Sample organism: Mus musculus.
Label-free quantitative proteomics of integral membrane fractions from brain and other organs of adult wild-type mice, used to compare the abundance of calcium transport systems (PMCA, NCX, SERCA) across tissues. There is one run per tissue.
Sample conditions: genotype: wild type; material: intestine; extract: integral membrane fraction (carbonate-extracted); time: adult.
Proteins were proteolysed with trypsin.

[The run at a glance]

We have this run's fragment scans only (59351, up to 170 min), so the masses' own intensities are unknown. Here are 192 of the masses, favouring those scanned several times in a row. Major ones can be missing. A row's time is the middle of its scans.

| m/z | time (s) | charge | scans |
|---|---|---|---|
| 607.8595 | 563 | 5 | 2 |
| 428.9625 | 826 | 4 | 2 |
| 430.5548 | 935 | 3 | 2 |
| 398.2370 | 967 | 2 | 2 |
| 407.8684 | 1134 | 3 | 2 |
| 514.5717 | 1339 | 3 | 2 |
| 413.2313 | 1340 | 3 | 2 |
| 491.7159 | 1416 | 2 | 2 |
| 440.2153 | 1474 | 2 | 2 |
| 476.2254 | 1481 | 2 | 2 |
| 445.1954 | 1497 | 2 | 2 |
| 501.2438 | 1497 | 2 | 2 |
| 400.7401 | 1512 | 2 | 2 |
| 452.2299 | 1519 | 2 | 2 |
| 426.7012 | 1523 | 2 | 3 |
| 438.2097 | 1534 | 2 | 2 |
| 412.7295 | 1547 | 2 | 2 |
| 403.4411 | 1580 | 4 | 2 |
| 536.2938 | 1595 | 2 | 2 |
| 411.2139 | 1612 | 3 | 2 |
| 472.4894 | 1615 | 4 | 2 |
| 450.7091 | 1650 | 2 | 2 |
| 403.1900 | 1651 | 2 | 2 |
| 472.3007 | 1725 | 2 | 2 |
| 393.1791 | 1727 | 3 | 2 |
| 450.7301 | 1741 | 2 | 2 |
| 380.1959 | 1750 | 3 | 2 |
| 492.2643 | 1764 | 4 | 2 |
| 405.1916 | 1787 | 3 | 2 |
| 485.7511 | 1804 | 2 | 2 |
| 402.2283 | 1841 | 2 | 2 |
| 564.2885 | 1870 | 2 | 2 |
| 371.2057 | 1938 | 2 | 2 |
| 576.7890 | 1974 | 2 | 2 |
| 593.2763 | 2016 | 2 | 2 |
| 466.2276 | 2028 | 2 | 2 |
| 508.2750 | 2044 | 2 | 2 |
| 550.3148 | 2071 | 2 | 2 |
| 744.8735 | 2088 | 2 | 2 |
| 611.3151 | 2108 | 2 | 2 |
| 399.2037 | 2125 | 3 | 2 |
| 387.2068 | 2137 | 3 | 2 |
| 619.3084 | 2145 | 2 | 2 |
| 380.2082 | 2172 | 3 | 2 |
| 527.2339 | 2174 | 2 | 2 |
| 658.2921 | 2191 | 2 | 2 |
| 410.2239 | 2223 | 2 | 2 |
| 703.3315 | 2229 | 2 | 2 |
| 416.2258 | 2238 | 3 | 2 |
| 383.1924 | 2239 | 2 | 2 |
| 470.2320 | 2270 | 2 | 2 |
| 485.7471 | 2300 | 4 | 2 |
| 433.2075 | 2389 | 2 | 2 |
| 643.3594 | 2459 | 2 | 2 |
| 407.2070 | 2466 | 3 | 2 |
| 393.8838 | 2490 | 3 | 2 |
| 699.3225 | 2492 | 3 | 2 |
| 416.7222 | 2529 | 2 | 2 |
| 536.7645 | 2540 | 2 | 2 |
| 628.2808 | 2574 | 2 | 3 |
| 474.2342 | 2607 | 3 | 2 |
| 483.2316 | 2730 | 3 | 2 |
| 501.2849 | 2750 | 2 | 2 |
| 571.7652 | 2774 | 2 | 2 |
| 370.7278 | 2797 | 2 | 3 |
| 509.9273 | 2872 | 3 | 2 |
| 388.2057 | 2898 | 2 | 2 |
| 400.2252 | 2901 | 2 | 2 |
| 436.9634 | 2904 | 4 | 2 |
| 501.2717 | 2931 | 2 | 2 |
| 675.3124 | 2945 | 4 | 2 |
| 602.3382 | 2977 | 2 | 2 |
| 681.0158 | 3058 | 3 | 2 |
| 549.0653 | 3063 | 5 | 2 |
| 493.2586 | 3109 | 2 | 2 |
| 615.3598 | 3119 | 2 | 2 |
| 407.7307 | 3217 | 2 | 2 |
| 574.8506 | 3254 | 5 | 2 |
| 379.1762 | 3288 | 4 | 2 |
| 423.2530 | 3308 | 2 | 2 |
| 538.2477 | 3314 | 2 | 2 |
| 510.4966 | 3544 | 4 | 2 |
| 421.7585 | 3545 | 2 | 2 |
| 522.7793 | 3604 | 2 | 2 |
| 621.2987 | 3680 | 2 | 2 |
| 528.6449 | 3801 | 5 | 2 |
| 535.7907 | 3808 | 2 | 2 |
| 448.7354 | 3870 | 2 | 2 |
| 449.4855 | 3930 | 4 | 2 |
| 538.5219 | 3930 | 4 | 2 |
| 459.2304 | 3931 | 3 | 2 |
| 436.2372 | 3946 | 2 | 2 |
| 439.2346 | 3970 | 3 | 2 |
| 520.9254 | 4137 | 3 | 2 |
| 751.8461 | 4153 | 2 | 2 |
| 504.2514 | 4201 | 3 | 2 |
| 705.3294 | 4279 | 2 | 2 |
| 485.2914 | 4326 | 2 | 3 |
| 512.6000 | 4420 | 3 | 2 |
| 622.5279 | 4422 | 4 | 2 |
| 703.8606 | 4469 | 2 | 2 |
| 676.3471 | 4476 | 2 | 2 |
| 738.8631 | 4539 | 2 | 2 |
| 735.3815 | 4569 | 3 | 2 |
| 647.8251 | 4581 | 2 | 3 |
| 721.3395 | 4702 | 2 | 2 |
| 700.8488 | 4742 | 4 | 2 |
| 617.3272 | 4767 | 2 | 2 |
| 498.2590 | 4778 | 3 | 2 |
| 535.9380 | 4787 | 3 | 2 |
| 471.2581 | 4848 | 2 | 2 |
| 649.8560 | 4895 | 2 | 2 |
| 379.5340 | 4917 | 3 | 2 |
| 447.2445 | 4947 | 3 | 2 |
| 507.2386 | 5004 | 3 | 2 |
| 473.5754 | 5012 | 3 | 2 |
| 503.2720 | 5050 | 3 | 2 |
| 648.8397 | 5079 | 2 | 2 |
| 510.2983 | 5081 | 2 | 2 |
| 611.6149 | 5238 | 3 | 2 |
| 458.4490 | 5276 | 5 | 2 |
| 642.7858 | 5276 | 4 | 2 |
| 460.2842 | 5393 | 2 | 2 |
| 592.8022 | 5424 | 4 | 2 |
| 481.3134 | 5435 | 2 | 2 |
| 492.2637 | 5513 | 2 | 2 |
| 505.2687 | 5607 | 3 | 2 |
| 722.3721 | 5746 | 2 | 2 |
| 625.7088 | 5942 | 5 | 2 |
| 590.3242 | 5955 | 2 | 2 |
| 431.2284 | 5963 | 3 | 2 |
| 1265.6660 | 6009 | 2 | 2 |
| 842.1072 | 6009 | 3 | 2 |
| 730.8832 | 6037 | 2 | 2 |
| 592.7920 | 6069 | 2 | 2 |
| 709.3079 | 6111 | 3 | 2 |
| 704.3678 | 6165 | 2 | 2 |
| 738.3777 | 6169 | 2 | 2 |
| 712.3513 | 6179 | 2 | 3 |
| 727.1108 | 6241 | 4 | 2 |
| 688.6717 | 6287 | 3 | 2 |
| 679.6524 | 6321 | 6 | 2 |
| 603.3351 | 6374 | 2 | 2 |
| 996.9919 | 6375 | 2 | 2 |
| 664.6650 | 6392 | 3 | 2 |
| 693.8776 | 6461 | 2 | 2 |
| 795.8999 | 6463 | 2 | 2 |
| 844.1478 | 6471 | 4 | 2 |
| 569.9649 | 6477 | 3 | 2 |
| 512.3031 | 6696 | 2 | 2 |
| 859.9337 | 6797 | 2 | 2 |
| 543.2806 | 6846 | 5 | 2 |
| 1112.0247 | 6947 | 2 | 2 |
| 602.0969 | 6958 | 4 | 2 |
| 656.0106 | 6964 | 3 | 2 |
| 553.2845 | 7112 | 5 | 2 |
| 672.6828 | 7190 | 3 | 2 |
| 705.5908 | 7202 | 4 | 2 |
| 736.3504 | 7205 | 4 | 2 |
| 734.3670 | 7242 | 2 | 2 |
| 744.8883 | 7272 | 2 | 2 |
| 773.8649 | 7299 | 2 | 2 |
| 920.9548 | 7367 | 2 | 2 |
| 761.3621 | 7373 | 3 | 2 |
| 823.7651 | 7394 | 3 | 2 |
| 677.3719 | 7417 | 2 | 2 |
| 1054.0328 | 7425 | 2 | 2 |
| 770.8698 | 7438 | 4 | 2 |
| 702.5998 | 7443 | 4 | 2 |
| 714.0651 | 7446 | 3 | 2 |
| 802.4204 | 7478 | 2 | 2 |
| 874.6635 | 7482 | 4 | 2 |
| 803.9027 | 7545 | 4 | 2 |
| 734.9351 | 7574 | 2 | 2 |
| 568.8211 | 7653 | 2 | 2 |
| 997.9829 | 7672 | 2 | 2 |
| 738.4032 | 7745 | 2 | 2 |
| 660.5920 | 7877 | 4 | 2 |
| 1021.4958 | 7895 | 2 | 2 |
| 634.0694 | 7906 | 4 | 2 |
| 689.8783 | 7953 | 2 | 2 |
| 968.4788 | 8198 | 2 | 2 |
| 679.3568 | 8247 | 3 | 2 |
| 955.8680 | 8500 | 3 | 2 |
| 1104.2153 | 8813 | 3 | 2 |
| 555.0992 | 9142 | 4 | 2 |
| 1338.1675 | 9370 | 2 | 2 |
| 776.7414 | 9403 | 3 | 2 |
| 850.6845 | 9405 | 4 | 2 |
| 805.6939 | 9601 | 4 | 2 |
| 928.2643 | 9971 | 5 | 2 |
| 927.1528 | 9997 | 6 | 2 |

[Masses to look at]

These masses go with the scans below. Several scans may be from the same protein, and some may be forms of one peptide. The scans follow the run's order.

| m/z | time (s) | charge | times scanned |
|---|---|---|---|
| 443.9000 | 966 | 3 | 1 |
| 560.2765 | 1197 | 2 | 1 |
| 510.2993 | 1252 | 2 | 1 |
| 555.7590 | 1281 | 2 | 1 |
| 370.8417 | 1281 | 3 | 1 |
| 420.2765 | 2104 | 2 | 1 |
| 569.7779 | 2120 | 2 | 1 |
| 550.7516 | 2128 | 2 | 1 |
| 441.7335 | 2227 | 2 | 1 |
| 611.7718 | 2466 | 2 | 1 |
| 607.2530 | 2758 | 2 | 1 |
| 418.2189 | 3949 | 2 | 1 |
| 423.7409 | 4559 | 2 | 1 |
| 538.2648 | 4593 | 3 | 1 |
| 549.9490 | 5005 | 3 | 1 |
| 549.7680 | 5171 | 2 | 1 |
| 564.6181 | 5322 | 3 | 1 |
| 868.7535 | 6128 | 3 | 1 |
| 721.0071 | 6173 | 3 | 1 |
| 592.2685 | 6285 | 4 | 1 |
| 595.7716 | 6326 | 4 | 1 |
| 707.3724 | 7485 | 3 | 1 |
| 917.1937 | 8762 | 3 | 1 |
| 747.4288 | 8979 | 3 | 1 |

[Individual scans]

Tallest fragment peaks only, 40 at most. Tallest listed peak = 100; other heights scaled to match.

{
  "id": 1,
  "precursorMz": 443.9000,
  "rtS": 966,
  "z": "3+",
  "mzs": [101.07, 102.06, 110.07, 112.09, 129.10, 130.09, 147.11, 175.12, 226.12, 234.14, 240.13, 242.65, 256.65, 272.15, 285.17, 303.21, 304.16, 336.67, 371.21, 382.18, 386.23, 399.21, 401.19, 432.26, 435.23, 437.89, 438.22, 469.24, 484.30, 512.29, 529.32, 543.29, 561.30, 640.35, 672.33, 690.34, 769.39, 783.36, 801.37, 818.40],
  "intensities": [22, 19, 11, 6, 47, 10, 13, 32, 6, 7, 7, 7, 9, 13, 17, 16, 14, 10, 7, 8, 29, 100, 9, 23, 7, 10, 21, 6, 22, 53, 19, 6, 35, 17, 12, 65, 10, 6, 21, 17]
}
Fragment ions: 175.12 -> y1 +R | 304.16 -> y2 +E | 432.26 -> y3 +K | 561.30 -> y4 +E | 690.34 -> y5 +E | 818.40 -> y6 +Q | 285.17 -> b2 +RQ | 399.21 -> b3 +N | 512.29 -> b4 +L | 256.65 -> b4^2 | 640.35 -> b5 +Q | 769.39 -> b6 +E | 543.29 -> y4-18 | 272.15 -> y4-18^2 | 672.33 -> y5-18 | 336.67 -> y5-18^2 | 801.37 -> y6-17 | 401.19 -> y6-17^2 | 382.18 -> b3-17 | 371.21 -> a3 | 484.30 -> a4 | 437.89 -> precursor-18^3 | 438.22 -> precursor-17^3 | 101.07 -> Q immonium | 102.06 -> E immonium | 112.09 -> R-17 immonium
Sequences that fit:
1. RQNLQEEKER (confidence 99%)
Protein: FAS-associated factor 2 (Faf2, Q3TDN2)

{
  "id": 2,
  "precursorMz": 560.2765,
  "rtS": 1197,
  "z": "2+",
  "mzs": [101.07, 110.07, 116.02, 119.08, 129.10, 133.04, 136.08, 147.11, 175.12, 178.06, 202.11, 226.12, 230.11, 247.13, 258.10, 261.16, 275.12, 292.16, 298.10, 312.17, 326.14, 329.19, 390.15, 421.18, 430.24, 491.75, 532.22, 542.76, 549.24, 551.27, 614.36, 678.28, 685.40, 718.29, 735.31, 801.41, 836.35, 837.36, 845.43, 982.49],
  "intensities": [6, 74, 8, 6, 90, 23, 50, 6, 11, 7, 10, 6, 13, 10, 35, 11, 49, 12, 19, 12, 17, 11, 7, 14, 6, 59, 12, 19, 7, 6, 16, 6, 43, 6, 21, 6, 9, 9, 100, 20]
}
Fragment ions: 175.12 -> y1 +R | 329.19 -> y3 +PG | 430.24 -> y4 +T | 614.36 -> y6 +AI | 685.40 -> y7 +A | 845.43 -> y8 +C[Carbamidomethyl] | 982.49 -> y9 +H | 491.75 -> y9^2 | 275.12 -> b2 +HH | 312.17 -> y3-17 | 247.13 -> a2 | 551.27 -> precursor-18^2 | 298.10 -> int. HC[Carbamidomethyl] | 110.07 -> H immonium | 133.04 -> C(cam) immonium
Sequences that fit:
1. HHC[Carbamidomethyl]AAITPGR (confidence 99%)
Protein: Golgi apparatus protein 1 (Glg1, Q61543)

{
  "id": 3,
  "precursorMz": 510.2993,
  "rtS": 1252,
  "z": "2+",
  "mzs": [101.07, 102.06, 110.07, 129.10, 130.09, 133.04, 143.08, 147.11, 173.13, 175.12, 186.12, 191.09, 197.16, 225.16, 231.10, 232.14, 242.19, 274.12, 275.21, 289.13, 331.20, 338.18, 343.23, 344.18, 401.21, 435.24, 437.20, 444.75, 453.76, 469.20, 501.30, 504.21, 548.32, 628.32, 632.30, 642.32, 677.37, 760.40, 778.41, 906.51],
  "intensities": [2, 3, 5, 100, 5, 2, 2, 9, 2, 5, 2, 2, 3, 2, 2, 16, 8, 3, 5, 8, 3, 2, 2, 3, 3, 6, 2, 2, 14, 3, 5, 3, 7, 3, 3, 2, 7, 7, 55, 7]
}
Fragment ions: 147.11 -> y1 +K | 275.21 -> y2 +K | 435.24 -> y3 +C[Carbamidomethyl] | 548.32 -> y4 +L | 677.37 -> y5 +E | 778.41 -> y6 +T | 906.51 -> y7 +K | 453.76 -> y7^2 | 242.19 -> b2 +IK | 343.23 -> b3 +T | 129.10 -> y1-18 | 130.09 -> y1-17 | 760.40 -> y6-18 | 444.75 -> y7-18^2 | 225.16 -> b2-17 | 501.30 -> precursor-18^2 | 231.10 -> int. TE | 274.12 -> int. LC[Carbamidomethyl] | 289.13 -> int. C[Carbamidomethyl]K | 344.18 -> int. TEL | 504.21 -> int. TELC[Carbamidomethyl] | 102.06 -> E immonium | 133.04 -> C(cam) immonium
Sequences that fit:
1. IKTELC[Carbamidomethyl]KK (confidence 99%)
Protein: Golgi apparatus protein 1 (Glg1, Q61543)

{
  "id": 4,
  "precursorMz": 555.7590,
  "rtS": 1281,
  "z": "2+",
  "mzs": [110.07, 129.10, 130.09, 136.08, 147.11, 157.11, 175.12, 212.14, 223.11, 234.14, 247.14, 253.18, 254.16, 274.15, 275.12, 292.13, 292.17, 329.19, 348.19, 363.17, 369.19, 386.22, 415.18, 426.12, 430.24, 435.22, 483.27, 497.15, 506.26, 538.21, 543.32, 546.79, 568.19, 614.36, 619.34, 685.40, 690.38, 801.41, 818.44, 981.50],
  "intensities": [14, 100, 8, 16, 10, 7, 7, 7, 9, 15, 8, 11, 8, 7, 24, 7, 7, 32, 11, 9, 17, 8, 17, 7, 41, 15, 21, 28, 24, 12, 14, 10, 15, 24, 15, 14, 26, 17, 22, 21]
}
Compared with scan 2, the neutral mass is about 9.04 Da lighter. The peaks in common include scan 2's b2, y1, y3, y4, y6 and y7.
Fragment ions: 175.12 -> y1 +R | 329.19 -> y3 +PG | 430.24 -> y4 +T | 543.32 -> y5 +I | 614.36 -> y6 +A | 685.40 -> y7 +A | 275.12 -> b2 +HH | 426.12 -> b3 +C[Trioxidation] | 497.15 -> b4 +A | 568.19 -> b5 +A | 157.11 -> y1-18 | 110.07 -> H immonium
Sequences that fit:
1. HHC[Trioxidation]AAITPGR (confidence 90%)
Protein: Golgi apparatus protein 1 (Glg1, Q61543)

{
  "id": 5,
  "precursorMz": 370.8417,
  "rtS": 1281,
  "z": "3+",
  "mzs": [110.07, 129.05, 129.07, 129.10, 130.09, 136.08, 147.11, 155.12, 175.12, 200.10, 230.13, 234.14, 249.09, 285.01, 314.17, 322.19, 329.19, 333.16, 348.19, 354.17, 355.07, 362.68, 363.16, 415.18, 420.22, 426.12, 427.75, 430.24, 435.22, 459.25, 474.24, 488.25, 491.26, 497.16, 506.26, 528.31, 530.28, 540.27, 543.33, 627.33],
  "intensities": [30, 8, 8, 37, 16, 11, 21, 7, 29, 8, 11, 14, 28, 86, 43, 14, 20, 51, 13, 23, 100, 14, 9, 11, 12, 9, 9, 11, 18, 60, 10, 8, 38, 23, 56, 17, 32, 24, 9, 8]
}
Same neutral mass as scan 4, in a different charge state and at about the same time. The peaks in common include scan 4's b3, b4, y1, y3, y4 and y5.
Fragment ions: 175.12 -> y1 +R | 329.19 -> y3 +PG | 430.24 -> y4 +T | 543.33 -> y5 +I | 426.12 -> b3 +HHC[Trioxidation] | 497.16 -> b4 +A | 110.07 -> H immonium
Sequences that fit:
1. HHC[Trioxidation]AAITPGR (confidence 70%)
Protein: Golgi apparatus protein 1 (Glg1, Q61543), if the peptide is right

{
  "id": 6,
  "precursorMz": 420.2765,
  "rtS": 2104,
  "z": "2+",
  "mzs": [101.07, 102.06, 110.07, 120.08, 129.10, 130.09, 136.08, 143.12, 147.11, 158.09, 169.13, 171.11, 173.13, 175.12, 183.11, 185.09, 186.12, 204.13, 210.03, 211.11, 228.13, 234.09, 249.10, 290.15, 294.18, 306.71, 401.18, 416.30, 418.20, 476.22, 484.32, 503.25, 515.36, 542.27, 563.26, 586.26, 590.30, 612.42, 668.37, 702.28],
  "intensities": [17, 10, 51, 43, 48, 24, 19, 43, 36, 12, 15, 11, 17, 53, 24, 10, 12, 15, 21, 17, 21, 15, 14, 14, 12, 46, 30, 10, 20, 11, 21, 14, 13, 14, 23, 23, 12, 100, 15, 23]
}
Fragment ions: 147.11 -> y1 +K | 416.30 -> y3 +LR | 515.36 -> y4 +V | 612.42 -> y5 +P | 306.71 -> y5^2 | 228.13 -> b2 +LN | 129.10 -> y1-18 | 130.09 -> y1-17 | 211.11 -> b2-17
Sequences that fit:
1. LNPVLRK (confidence 95%)
Protein: Golgi apparatus protein 1 (Glg1, Q61543)

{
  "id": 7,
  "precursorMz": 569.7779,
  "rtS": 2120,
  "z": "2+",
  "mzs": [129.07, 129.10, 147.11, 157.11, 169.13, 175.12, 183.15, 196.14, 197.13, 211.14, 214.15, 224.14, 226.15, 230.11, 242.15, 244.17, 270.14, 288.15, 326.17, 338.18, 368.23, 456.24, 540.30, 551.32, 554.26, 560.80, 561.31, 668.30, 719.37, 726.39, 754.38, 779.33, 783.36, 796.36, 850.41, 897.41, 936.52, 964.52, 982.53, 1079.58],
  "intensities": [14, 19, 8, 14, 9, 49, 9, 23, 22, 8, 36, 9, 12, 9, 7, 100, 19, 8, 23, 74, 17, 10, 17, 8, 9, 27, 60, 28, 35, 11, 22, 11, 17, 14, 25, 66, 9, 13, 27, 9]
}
Fragment ions: 175.12 -> y1 +R | 338.18 -> y2 +Y | 554.26 -> y4 +TD | 668.30 -> y5 +N | 796.36 -> y6 +Q | 897.41 -> y7 +T | 242.15 -> b2 +QI | 157.11 -> y1-18 | 779.33 -> y6-17 | 224.14 -> b2-18 | 326.17 -> b3-17 | 783.36 -> b7-18 | 214.15 -> a2
Sequences that fit:
1. QITQNTDYR (confidence 99%)
Protein: Golgi apparatus protein 1 (Glg1, Q61543)

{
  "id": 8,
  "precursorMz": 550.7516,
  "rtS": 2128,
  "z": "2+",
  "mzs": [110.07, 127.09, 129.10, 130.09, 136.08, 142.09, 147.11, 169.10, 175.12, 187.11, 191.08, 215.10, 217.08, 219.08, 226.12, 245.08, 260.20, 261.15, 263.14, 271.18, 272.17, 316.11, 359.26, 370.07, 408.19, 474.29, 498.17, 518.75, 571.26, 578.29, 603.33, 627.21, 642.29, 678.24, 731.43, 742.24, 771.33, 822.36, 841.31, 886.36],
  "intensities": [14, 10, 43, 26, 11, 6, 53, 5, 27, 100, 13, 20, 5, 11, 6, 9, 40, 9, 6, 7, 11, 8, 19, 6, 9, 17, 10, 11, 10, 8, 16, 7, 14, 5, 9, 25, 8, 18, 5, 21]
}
Fragment ions: 147.11 -> y1 +K | 260.20 -> y2 +L | 359.26 -> y3 +V | 474.29 -> y4 +D | 603.33 -> y5 +E | 731.43 -> y6 +K | 219.08 -> b2 +M[Oxidation]A | 370.07 -> b3 +C[Trioxidation] | 498.17 -> b4 +K | 627.21 -> b5 +E | 742.24 -> b6 +D | 841.31 -> b7 +V | 129.10 -> y1-18 | 130.09 -> y1-17 | 678.24 -> b6-64 | 191.08 -> a2 | 518.75 -> precursor-64^2
Sequences that fit:
1. M[Oxidation]AC[Trioxidation]KEDVLK (confidence 90%)
Protein: Golgi apparatus protein 1 (Glg1, Q61543)

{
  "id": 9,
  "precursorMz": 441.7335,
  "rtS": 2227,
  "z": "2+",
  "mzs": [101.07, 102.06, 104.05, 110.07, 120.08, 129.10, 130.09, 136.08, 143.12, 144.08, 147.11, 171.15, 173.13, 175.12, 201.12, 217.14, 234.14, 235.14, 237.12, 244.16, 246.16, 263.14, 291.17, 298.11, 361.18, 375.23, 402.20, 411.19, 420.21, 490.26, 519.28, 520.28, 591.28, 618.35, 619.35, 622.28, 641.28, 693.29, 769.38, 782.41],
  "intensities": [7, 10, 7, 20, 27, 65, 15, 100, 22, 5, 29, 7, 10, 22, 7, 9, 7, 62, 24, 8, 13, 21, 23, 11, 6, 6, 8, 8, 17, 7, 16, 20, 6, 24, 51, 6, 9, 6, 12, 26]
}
Fragment ions: 147.11 -> y1 +K | 298.11 -> y2 +C[Trioxidation] | 411.19 -> y3 +L | 641.28 -> y5 +TE | 769.38 -> y6 +K | 129.10 -> y1-18 | 130.09 -> y1-17 | 102.06 -> E immonium
Sequences that fit:
1. IKTELC[Trioxidation]K (confidence 40%)
Protein: Golgi apparatus protein 1 (Glg1, Q61543), if the peptide is right

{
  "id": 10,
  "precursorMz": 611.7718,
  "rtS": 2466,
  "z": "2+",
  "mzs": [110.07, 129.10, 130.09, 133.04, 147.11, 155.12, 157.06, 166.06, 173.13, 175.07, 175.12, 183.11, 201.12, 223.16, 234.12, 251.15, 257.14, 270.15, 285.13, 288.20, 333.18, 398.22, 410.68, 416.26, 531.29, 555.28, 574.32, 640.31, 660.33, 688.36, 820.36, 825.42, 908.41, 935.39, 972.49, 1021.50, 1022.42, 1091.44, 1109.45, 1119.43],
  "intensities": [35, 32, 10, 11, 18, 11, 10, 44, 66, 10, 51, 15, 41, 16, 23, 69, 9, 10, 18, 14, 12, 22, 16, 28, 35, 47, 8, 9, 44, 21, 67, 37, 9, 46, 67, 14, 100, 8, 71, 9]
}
Fragment ions: 175.12 -> y1 +R | 288.20 -> y2 +I | 416.26 -> y3 +Q | 531.29 -> y4 +D | 660.33 -> y5 +E | 820.36 -> y6 +C[Carbamidomethyl] | 410.68 -> y6^2 | 935.39 -> y7 +D | 1022.42 -> y8 +S | 1109.45 -> y9 +S | 201.12 -> b2 +LS | 1091.44 -> y9-18 | 183.11 -> b2-18 | 270.15 -> b3-18 | 173.13 -> a2 | 157.06 -> int. SS-18 | 175.07 -> int. SS | 133.04 -> C(cam) immonium
Sequences that fit:
1. LSSDC[Carbamidomethyl]EDQIR (confidence 99%)
Protein: Golgi apparatus protein 1 (Glg1, Q61543)

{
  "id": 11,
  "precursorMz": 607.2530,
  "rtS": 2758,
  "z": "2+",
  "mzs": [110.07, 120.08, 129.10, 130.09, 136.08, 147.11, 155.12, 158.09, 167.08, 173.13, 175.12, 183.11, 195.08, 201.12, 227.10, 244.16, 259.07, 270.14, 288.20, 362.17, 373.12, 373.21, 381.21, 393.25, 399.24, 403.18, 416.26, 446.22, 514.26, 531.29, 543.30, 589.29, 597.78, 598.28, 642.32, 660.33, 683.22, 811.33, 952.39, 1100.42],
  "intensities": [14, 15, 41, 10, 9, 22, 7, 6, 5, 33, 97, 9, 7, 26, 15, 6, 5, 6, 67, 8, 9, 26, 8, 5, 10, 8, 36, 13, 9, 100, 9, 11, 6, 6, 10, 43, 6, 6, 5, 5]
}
Relative to scan 10, the neutral mass is about 9.04 Da lighter. Shared peaks include that scan's b2, y1, y2, y3, y4 and y5. Shifted by that mass: that scan's y6 to 811.33, y9 to 1100.42.
Fragment ions: 175.12 -> y1 +R | 288.20 -> y2 +I | 416.26 -> y3 +Q | 531.29 -> y4 +D | 660.33 -> y5 +E | 811.33 -> y6 +C[Trioxidation] | 1100.42 -> y9 +SSD | 201.12 -> b2 +LS | 403.18 -> b4 +SD | 683.22 -> b6 +C[Trioxidation]E | 158.09 -> y1-17 | 399.24 -> y3-17 | 514.26 -> y4-17 | 642.32 -> y5-18 | 183.11 -> b2-18 | 270.14 -> b3-18 | 173.13 -> a2
Sequences that fit:
1. LSSDC[Trioxidation]EDQIR (confidence 90%)
Protein: Golgi apparatus protein 1 (Glg1, Q61543)

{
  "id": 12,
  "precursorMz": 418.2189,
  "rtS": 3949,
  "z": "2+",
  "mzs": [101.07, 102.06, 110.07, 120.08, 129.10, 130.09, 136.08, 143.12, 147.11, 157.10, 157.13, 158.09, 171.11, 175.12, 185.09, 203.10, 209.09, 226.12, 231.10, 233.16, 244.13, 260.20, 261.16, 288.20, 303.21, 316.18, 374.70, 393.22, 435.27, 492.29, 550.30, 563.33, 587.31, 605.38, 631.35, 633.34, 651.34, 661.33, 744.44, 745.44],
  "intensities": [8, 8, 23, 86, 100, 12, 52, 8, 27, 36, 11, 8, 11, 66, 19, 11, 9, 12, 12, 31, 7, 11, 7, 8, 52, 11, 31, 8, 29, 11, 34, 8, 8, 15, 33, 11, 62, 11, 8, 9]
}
Fragment ions: 175.12 -> y1 +R | 288.20 -> y2 +I | 435.27 -> y3 +F | 550.30 -> y4 +D | 651.34 -> y5 +T | 374.70 -> y6^2 +P | 185.09 -> b2 +SP | 158.09 -> y1-17 | 157.10 -> a2 | 233.16 -> int. FI-28 | 261.16 -> int. FI | 120.08 -> F immonium
Sequences that fit:
1. SPTDFIR (confidence 99%)
Protein: Monocyte to macrophage differentiation factor (Mmd, Q9CQY7)

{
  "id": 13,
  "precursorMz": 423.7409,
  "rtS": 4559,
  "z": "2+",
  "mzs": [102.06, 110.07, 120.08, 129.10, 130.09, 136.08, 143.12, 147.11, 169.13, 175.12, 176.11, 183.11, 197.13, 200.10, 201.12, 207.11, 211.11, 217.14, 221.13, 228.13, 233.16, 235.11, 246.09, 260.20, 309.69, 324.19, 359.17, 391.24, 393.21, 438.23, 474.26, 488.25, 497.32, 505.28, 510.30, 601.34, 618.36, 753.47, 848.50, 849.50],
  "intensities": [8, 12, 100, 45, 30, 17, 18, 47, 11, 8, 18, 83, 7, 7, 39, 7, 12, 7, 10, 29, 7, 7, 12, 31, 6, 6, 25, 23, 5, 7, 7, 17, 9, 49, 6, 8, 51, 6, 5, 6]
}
Fragment ions: 147.11 -> y1 +K | 260.20 -> y2 +L | 391.24 -> y3 +M | 505.28 -> y4 +N | 618.36 -> y5 +L | 309.69 -> y5^2 | 129.10 -> y1-18 | 130.09 -> y1-17 | 488.25 -> y4-17 | 601.34 -> y5-17 | 211.11 -> b2-18 | 324.19 -> b3-18 | 438.23 -> b4-18 | 102.06 -> a1 | 201.12 -> a2 | 228.13 -> int. LN | 246.09 -> int. NM | 359.17 -> int. LNM
Sequences that fit:
1. EVLNMLK (confidence 99%)
Protein: Golgi apparatus protein 1 (Glg1, Q61543)

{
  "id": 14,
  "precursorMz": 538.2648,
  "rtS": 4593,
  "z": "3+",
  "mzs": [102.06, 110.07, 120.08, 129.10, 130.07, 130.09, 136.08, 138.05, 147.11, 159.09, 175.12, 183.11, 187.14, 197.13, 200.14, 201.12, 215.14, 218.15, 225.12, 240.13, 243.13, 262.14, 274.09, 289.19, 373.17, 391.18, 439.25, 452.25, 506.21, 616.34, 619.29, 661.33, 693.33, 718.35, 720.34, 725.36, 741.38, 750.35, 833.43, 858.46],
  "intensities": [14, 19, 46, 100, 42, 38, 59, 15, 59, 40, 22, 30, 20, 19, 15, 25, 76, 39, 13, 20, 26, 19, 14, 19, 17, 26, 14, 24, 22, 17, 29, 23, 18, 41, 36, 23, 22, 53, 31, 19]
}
Fragment ions: 147.11 -> y1 +K | 218.15 -> y2 +A | 289.19 -> y3 +A | 452.25 -> y4 +Y | 725.36 -> y6 +WS | 693.33 -> y11^2 | 750.35 -> y12^2 +N | 741.38 -> b6 | 129.10 -> y1-18 | 130.09 -> y1-17 | 201.12 -> y2-17 | 661.33 -> y11-64^2 | 718.35 -> y12-64^2 | 200.14 -> a2 | 102.06 -> E immonium | 136.08 -> Y immonium | 159.09 -> W immonium
Sequences that fit:
1. LNDRIEM[Oxidation]WSYAAK (confidence 99%)
Protein: Golgi apparatus protein 1 (Glg1, Q61543)

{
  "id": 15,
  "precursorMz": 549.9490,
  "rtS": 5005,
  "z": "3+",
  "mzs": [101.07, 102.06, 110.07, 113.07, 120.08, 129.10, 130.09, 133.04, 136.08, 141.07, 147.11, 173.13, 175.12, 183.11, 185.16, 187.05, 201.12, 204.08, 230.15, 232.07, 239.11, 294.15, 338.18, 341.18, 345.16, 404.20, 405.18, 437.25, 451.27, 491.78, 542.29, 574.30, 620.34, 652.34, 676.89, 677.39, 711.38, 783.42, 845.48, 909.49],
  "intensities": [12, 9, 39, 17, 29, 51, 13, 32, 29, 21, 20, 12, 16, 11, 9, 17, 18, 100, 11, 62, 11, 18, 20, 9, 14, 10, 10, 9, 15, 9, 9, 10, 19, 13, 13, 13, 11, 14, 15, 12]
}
Fragment ions: 147.11 -> y1 +K | 294.15 -> y2 +M[Oxidation] | 909.49 -> y7 | 574.30 -> y9^2 +TH | 652.34 -> y11^2 +GV | 232.07 -> b2 +C[Carbamidomethyl]A | 345.16 -> b3 +I | 129.10 -> y1-18 | 130.09 -> y1-17 | 230.15 -> y2-64 | 404.20 -> y3-18 | 405.18 -> y3-17 | 620.34 -> y11-64^2 | 133.04 -> a1 | 204.08 -> a2 | 173.13 -> int. VT-28 | 183.11 -> int. VT-18 | 201.12 -> int. VT | 239.11 -> int. TH | 338.18 -> int. VTH | 101.07 -> Q immonium | 110.07 -> H immonium | 120.08 -> F immonium
Sequences that fit:
1. C[Carbamidomethyl]AIGVTHFQLVQM[Oxidation]K (confidence 90%)
Protein: Golgi apparatus protein 1 (Glg1, Q61543)

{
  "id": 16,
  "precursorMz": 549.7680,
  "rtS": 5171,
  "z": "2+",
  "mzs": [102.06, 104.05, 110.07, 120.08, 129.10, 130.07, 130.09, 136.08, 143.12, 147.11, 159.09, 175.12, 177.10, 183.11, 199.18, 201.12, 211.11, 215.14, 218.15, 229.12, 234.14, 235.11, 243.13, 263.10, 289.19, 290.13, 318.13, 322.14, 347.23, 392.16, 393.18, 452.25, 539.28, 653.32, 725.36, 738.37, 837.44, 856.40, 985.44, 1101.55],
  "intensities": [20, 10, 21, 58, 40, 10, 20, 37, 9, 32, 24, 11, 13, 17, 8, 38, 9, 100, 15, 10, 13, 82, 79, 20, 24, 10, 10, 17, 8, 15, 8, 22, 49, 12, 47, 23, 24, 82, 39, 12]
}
Relative to scan 14, the neutral mass is about 514.25 Da lighter. The peaks in common include scan 14's y1, y2, y3, y4 and y6.
Fragment ions: 147.11 -> y1 +K | 218.15 -> y2 +A | 289.19 -> y3 +A | 452.25 -> y4 +Y | 539.28 -> y5 +S | 725.36 -> y6 +W | 856.40 -> y7 +M | 985.44 -> y8 +E | 243.13 -> b2 +IE | 129.10 -> y1-18 | 130.09 -> y1-17 | 201.12 -> y2-17 | 215.14 -> a2 | 235.11 -> int. YA | 290.13 -> int. MW-28 | 318.13 -> int. MW | 322.14 -> int. SYA | 393.18 -> int. SYAA | 102.06 -> E immonium | 104.05 -> M immonium | 136.08 -> Y immonium | 159.09 -> W immonium
Sequences that fit:
1. IEMWSYAAK (confidence 99%)
Protein: Golgi apparatus protein 1 (Glg1, Q61543)

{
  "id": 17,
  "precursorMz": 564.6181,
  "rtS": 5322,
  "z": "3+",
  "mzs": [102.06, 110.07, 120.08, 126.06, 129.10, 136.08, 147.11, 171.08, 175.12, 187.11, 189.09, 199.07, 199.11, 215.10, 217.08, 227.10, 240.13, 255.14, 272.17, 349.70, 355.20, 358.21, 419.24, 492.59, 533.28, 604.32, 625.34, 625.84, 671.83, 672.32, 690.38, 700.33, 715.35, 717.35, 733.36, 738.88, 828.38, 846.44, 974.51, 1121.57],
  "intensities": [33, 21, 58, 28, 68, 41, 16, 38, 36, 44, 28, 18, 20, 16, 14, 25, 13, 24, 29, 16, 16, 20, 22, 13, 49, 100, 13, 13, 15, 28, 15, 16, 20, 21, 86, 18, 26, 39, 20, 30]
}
Fragment ions: 175.12 -> y1 +R | 272.17 -> y2 +P | 419.24 -> y3 +F | 533.28 -> y4 +N | 604.32 -> y5 +A | 733.36 -> y6 +E | 846.44 -> y7 +I | 974.51 -> y8 +Q | 1121.57 -> y9 +F | 625.34 -> y10^2 +K | 492.59 -> y12^3 +PE | 217.08 -> b2 +ES | 255.14 -> y2-17 | 715.35 -> y6-18 | 199.07 -> b2-18 | 700.33 -> b6-18 | 828.38 -> b7-18 | 102.06 -> a1 | 189.09 -> a2 | 199.11 -> int. PE-28 | 227.10 -> int. PE | 355.20 -> int. PEK | 120.08 -> F immonium | 625.84 -> y10^2 iso1
Sequences that fit:
1. ESPEKFQIEANFPR (confidence 99%)
Protein: FAS-associated factor 2 (Faf2, Q3TDN2)

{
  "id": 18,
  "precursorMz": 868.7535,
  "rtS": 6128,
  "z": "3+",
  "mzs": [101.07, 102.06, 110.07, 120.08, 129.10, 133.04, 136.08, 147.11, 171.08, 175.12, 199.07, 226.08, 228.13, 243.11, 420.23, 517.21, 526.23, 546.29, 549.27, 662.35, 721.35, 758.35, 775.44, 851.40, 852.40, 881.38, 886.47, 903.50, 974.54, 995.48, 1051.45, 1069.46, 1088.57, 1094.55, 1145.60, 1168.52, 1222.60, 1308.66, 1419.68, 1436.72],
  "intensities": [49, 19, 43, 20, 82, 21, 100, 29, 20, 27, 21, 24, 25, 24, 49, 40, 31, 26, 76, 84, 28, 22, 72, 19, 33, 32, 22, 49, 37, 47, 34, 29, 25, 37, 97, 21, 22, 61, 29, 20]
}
Fragment ions: 147.11 -> y1 +K | 420.23 -> y3 +C[Carbamidomethyl]L | 549.27 -> y4 +E | 662.35 -> y5 +I | 775.44 -> y6 +I | 903.50 -> y7 +Q | 974.54 -> y8 +A | 1088.57 -> y9 +N | 1145.60 -> y10 +G | 1308.66 -> y11 +Y | 1436.72 -> y12 +Q | 721.35 -> b6 | 881.38 -> b7 +C[Carbamidomethyl] | 1069.46 -> b9 +ST | 1168.52 -> b10 +V | 129.10 -> y1-18 | 886.47 -> y7-17 | 1419.68 -> y12-17 | 1051.45 -> b9-18 | 526.23 -> b9-18^2 | 228.13 -> int. VQ | 243.11 -> int. GNA | 101.07 -> Q immonium | 102.06 -> E immonium | 133.04 -> C(cam) immonium | 136.08 -> Y immonium
Sequences that fit:
1. SDIKNYC[Carbamidomethyl]STVQYGNAQIIEC[Carbamidomethyl]LK (confidence 99%)
Protein: Golgi apparatus protein 1 (Glg1, Q61543)

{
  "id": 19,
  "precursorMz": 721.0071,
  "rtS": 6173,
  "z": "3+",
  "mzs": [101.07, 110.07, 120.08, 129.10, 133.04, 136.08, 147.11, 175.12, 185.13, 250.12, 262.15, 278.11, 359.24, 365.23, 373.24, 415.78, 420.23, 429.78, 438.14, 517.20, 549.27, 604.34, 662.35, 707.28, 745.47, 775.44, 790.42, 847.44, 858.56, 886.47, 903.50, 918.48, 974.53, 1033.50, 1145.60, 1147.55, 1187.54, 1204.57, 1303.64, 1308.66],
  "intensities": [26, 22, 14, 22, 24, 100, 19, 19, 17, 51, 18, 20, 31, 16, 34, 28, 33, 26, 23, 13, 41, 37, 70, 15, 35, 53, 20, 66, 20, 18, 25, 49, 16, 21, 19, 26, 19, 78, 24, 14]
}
Against scan 18, the neutral mass is about 443.24 Da lighter. Shared peaks include that scan's y3, y4, y5, y6, y7, y8, y10 and y11. Moved by the same mass: that scan's b6 to 278.11 (b2 here), b7 to 438.14 (b3 here).
Fragment ions: 147.11 -> y1 +K | 420.23 -> y3 +C[Carbamidomethyl]L | 549.27 -> y4 +E | 662.35 -> y5 +I | 775.44 -> y6 +I | 903.50 -> y7 +Q | 974.53 -> y8 +A | 1145.60 -> y10 +GN | 1308.66 -> y11 +Y | 278.11 -> b2 +NY | 438.14 -> b3 +C[Carbamidomethyl] | 129.10 -> y1-18 | 886.47 -> y7-17 | 707.28 -> b6-18 | 250.12 -> a2 | 101.07 -> Q immonium | 133.04 -> C(cam) immonium | 136.08 -> Y immonium
Sequences that fit:
1. NYC[Carbamidomethyl]STVQYGNAQIIEC[Carbamidomethyl]LK (confidence 99%)
Protein: Golgi apparatus protein 1 (Glg1, Q61543)
Likely co-fragmented peptide: HKVPVIALVGNDAGWTQISR (3+, m/z 721.07): 175.12 -> y1 | 262.15 -> y2 | 365.23 -> b3 | 604.34 -> y5 | 745.47 -> b7 | 790.42 -> y6 | 847.44 -> y7 | 858.56 -> b8 | 918.48 -> y8 | 1033.50 -> y9 | 1147.55 -> y10 | 1204.57 -> y11 | 1303.64 -> y12

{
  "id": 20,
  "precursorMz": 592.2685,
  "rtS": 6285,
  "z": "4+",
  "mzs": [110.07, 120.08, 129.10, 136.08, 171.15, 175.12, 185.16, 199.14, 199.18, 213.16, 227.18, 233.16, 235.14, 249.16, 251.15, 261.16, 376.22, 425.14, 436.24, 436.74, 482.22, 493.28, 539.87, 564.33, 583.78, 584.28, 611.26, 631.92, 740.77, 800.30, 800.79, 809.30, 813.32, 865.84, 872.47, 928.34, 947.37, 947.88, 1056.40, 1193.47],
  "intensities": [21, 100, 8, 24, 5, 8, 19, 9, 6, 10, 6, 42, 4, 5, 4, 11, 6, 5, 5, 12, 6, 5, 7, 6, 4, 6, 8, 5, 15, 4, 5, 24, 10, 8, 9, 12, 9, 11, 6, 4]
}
Fragment ions: 175.12 -> y1 +R | 482.22 -> y3 +FC[Carbamidomethyl] | 611.26 -> y4 +E | 813.32 -> y6 +SD | 928.34 -> y7 +D | 1056.40 -> y8 +Q | 1193.47 -> y9 +H | 740.77 -> y12^2 +GDD | 809.30 -> y13^2 +H | 539.87 -> y13^3 | 865.84 -> y14^2 +L | 947.37 -> y15^2 +Y | 631.92 -> y15^3 | 261.16 -> b2 +FL | 800.30 -> y13-18^2 | 800.79 -> y13-17^2 | 233.16 -> a2 | 185.16 -> int. LV-28 | 199.18 -> int. LL-28 | 213.16 -> int. LV | 227.18 -> int. LL | 251.15 -> int. LH | 376.22 -> int. LVY | 425.14 -> int. HGDD | 110.07 -> H immonium | 120.08 -> F immonium | 136.08 -> Y immonium | 947.88 -> y15^2 iso1
Sequences that fit:
1. FLLVYLHGDDHQDSDEFC[Carbamidomethyl]R (confidence 99%)
Protein: FAS-associated factor 2 (Faf2, Q3TDN2)

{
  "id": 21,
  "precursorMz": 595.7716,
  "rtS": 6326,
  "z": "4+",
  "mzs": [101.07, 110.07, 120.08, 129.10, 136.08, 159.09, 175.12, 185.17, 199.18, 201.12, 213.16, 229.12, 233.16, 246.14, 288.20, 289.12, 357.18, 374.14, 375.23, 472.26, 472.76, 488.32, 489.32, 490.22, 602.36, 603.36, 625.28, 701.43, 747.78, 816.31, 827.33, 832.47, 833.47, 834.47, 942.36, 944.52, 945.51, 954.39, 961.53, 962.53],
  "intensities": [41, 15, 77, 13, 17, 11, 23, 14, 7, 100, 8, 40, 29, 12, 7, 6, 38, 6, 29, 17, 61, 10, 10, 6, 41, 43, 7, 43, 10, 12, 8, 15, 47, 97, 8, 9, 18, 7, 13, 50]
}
Fragment ions: 175.12 -> y1 +R | 625.28 -> y4 +EFC[Propionamide] | 827.33 -> y6 +SD | 942.36 -> y7 +D | 747.78 -> y12^2 | 816.31 -> y13^2 +H | 954.39 -> y15^2 +YL | 233.16 -> a2 | 101.07 -> Q immonium | 110.07 -> H immonium | 120.08 -> F immonium | 136.08 -> Y immonium
Sequences that fit:
1. FLLVYLHGDDHQDSDEFC[Propionamide]R (confidence 35%)
Protein: FAS-associated factor 2 (Faf2, Q3TDN2), if the peptide is right

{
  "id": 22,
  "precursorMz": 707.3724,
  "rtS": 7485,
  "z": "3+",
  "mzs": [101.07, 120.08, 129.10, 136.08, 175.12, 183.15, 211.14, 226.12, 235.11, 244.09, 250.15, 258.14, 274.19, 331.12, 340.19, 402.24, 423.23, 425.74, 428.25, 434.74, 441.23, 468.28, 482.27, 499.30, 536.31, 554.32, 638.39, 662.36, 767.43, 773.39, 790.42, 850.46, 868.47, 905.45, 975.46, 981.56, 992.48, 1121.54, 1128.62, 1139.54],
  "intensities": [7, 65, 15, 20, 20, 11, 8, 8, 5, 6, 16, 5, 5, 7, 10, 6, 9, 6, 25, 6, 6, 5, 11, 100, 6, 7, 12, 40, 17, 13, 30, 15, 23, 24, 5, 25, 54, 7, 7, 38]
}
Fragment ions: 175.12 -> y1 +R | 274.19 -> y2 +V | 402.24 -> y3 +Q | 499.30 -> y4 +P | 250.15 -> y4^2 | 662.36 -> y5 +Y | 790.42 -> y6 +Q | 905.45 -> y7 +D | 992.48 -> y8 +S | 1139.54 -> y9 +F | 258.14 -> b2 +KE | 428.25 -> b4 +GL | 638.39 -> b6 +PL | 767.43 -> b7 +E | 868.47 -> b8 +T | 434.74 -> b8^2 | 981.56 -> b9 +L | 1128.62 -> b10 +F | 482.27 -> y4-17 | 773.39 -> y6-17 | 975.46 -> y8-17 | 1121.54 -> y9-18 | 850.46 -> b8-18 | 425.74 -> b8-18^2 | 183.15 -> int. LP-28 | 211.14 -> int. LP | 226.12 -> int. PQ | 235.11 -> int. FS | 244.09 -> int. DQ | 331.12 -> int. SDQ | 340.19 -> int. PLE | 441.23 -> int. PLET | 554.32 -> int. PLETL | 101.07 -> Q immonium | 120.08 -> F immonium | 136.08 -> Y immonium
Sequences that fit:
1. KEGLPLETLFSDQYPQVR (confidence 99%)
Protein: Lysoplasmalogenase TMEM86B (Tmem86b, Q497J1)

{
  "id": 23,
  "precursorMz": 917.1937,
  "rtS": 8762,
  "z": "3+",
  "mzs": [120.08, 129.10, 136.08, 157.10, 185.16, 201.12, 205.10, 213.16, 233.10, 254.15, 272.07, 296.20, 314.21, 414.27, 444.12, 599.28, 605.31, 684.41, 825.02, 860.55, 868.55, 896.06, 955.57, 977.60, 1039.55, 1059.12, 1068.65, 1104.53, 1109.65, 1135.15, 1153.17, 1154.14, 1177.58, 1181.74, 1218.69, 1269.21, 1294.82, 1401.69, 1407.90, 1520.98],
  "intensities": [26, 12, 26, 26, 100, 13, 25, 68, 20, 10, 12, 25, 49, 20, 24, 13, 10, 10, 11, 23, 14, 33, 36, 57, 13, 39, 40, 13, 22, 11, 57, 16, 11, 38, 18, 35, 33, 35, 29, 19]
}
Fragment ions: 414.27 -> y4 | 684.41 -> y6 +RN | 955.57 -> y9 +SAL | 1068.65 -> y10 +L | 1181.74 -> y11 +I | 1294.82 -> y12 +L | 1407.90 -> y13 +L | 1520.98 -> y14 +L | 825.02 -> y15^2 +Q | 860.55 -> y16^2 +A | 896.06 -> y17^2 +A | 977.60 -> y18^2 +Y | 1059.12 -> y19^2 +Y | 1109.65 -> y20^2 +T | 1153.17 -> y21^2 +S | 1218.69 -> y22^2 +M | 1269.21 -> y23^2 +T | 213.16 -> b2 +LV | 314.21 -> b3 +T | 129.10 -> y1-18 | 296.20 -> b3-18 | 185.16 -> a2 | 201.12 -> int. VT | 205.10 -> int. TM-28 | 233.10 -> int. TM | 136.08 -> Y immonium
Sequences that fit:
1. LVTMSTYYAAQLLLILSALRNPGLK (confidence 99%)
Protein: Lysoplasmalogenase TMEM86B (Tmem86b, Q497J1)

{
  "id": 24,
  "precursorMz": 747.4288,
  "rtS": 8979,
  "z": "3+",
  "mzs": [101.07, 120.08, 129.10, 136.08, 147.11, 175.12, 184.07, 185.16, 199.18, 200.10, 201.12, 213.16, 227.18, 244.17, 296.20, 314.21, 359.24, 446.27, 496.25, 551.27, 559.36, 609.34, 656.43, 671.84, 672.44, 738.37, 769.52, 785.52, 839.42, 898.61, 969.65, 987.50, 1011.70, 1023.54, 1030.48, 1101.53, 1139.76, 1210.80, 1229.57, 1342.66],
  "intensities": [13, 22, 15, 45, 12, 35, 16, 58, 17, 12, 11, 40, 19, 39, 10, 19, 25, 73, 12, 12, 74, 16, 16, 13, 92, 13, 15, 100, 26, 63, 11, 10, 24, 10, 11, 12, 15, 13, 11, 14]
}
Relative to scan 23, the neutral mass is about 509.29 Da lighter. Recurring here: scan 23's b2 and b3. Moved by the same mass: that scan's y6 to 175.12 (y1 here), y9 to 446.27 (y4 here), y10 to 559.36 (y5 here), y11 to 672.44 (y6 here), y12 to 785.52 (y7 here).
Fragment ions: 175.12 -> y1 +R | 359.24 -> y3 +AL | 446.27 -> y4 +S | 559.36 -> y5 +L | 672.44 -> y6 +I | 785.52 -> y7 +L | 898.61 -> y8 +L | 1011.70 -> y9 +L | 1139.76 -> y10 +Q | 1210.80 -> y11 +A | 213.16 -> b2 +LV | 314.21 -> b3 +T | 1030.48 -> b9 | 1101.53 -> b10 +A | 1342.66 -> b12 +QL | 296.20 -> b3-18 | 185.16 -> a2 | 199.18 -> int. LL-28 | 200.10 -> int. AQ | 201.12 -> int. VT | 227.18 -> int. LL | 101.07 -> Q immonium | 136.08 -> Y immonium
Sequences that fit:
1. LVTMSTYYAAQLLLILSALR (confidence 99%)
Protein: Lysoplasmalogenase TMEM86B (Tmem86b, Q497J1)

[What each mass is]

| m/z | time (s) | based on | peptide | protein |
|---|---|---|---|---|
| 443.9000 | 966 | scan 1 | RQNLQEEKER | Faf2 |
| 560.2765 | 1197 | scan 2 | HHC[Carbamidomethyl]AAITPGR | Glg1 |
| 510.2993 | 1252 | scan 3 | IKTELC[Carbamidomethyl]KK | Glg1 |
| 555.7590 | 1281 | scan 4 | HHC[Trioxidation]AAITPGR | Glg1 |
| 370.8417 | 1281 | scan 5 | HHC[Trioxidation]AAITPGR (uncertain) | Glg1, if the peptide is right |
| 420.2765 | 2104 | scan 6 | LNPVLRK | Glg1 |
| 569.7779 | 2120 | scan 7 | QITQNTDYR | Glg1 |
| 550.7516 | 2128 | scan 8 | M[Oxidation]AC[Trioxidation]KEDVLK | Glg1 |
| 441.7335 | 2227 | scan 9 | IKTELC[Trioxidation]K (only a guess) | Glg1, if the peptide is right |
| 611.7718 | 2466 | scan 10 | LSSDC[Carbamidomethyl]EDQIR | Glg1 |
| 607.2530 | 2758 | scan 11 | LSSDC[Trioxidation]EDQIR | Glg1 |
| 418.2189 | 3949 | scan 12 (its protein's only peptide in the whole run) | SPTDFIR | Mmd (rests on one peptide) |
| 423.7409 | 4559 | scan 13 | EVLNMLK | Glg1 |
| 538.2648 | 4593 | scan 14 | LNDRIEM[Oxidation]WSYAAK | Glg1 |
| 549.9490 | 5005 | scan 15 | C[Carbamidomethyl]AIGVTHFQLVQM[Oxidation]K | Glg1 |
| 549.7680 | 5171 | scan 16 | IEMWSYAAK | Glg1 |
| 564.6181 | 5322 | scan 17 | ESPEKFQIEANFPR | Faf2 |
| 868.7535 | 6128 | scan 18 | SDIKNYC[Carbamidomethyl]STVQYGNAQIIEC[Carbamidomethyl]LK | Glg1 |
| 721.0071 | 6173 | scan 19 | NYC[Carbamidomethyl]STVQYGNAQIIEC[Carbamidomethyl]LK | Glg1 |
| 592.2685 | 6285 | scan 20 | FLLVYLHGDDHQDSDEFC[Carbamidomethyl]R | Faf2 |
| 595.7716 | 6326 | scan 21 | FLLVYLHGDDHQDSDEFC[Propionamide]R (only a guess) | Faf2, if the peptide is right |
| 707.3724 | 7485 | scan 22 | KEGLPLETLFSDQYPQVR | Tmem86b |
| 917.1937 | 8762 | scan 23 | LVTMSTYYAAQLLLILSALRNPGLK | Tmem86b |
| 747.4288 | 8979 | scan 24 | LVTMSTYYAAQLLLILSALR | Tmem86b |

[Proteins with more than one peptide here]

- Scans 1, 17 and 20: 3 peptides of FAS-associated factor 2 (Faf2, Q3TDN2). These scans cover residues 172-190, 336-345 and 396-409 of its 445 residues. Scan 21 may belong here too.
- Scans 2, 3, 4, 6, 7, 8, 10, 11, 13, 14, 15, 16, 18 and 19: 12 peptides of Golgi apparatus protein 1 (Glg1, Q61543). These scans cover residues 730-743, 753-761, 824-845, 921-936, 976-985, 1037-1051, 1073-1082 and 1108-1120 of its 1175 residues. Scans 5 and 9 may belong here too.
- Scans 22, 23 and 24: 3 peptides of Lysoplasmalogenase TMEM86B (Tmem86b, Q497J1). These scans cover residues 5-22 and 200-224 of its 226 residues.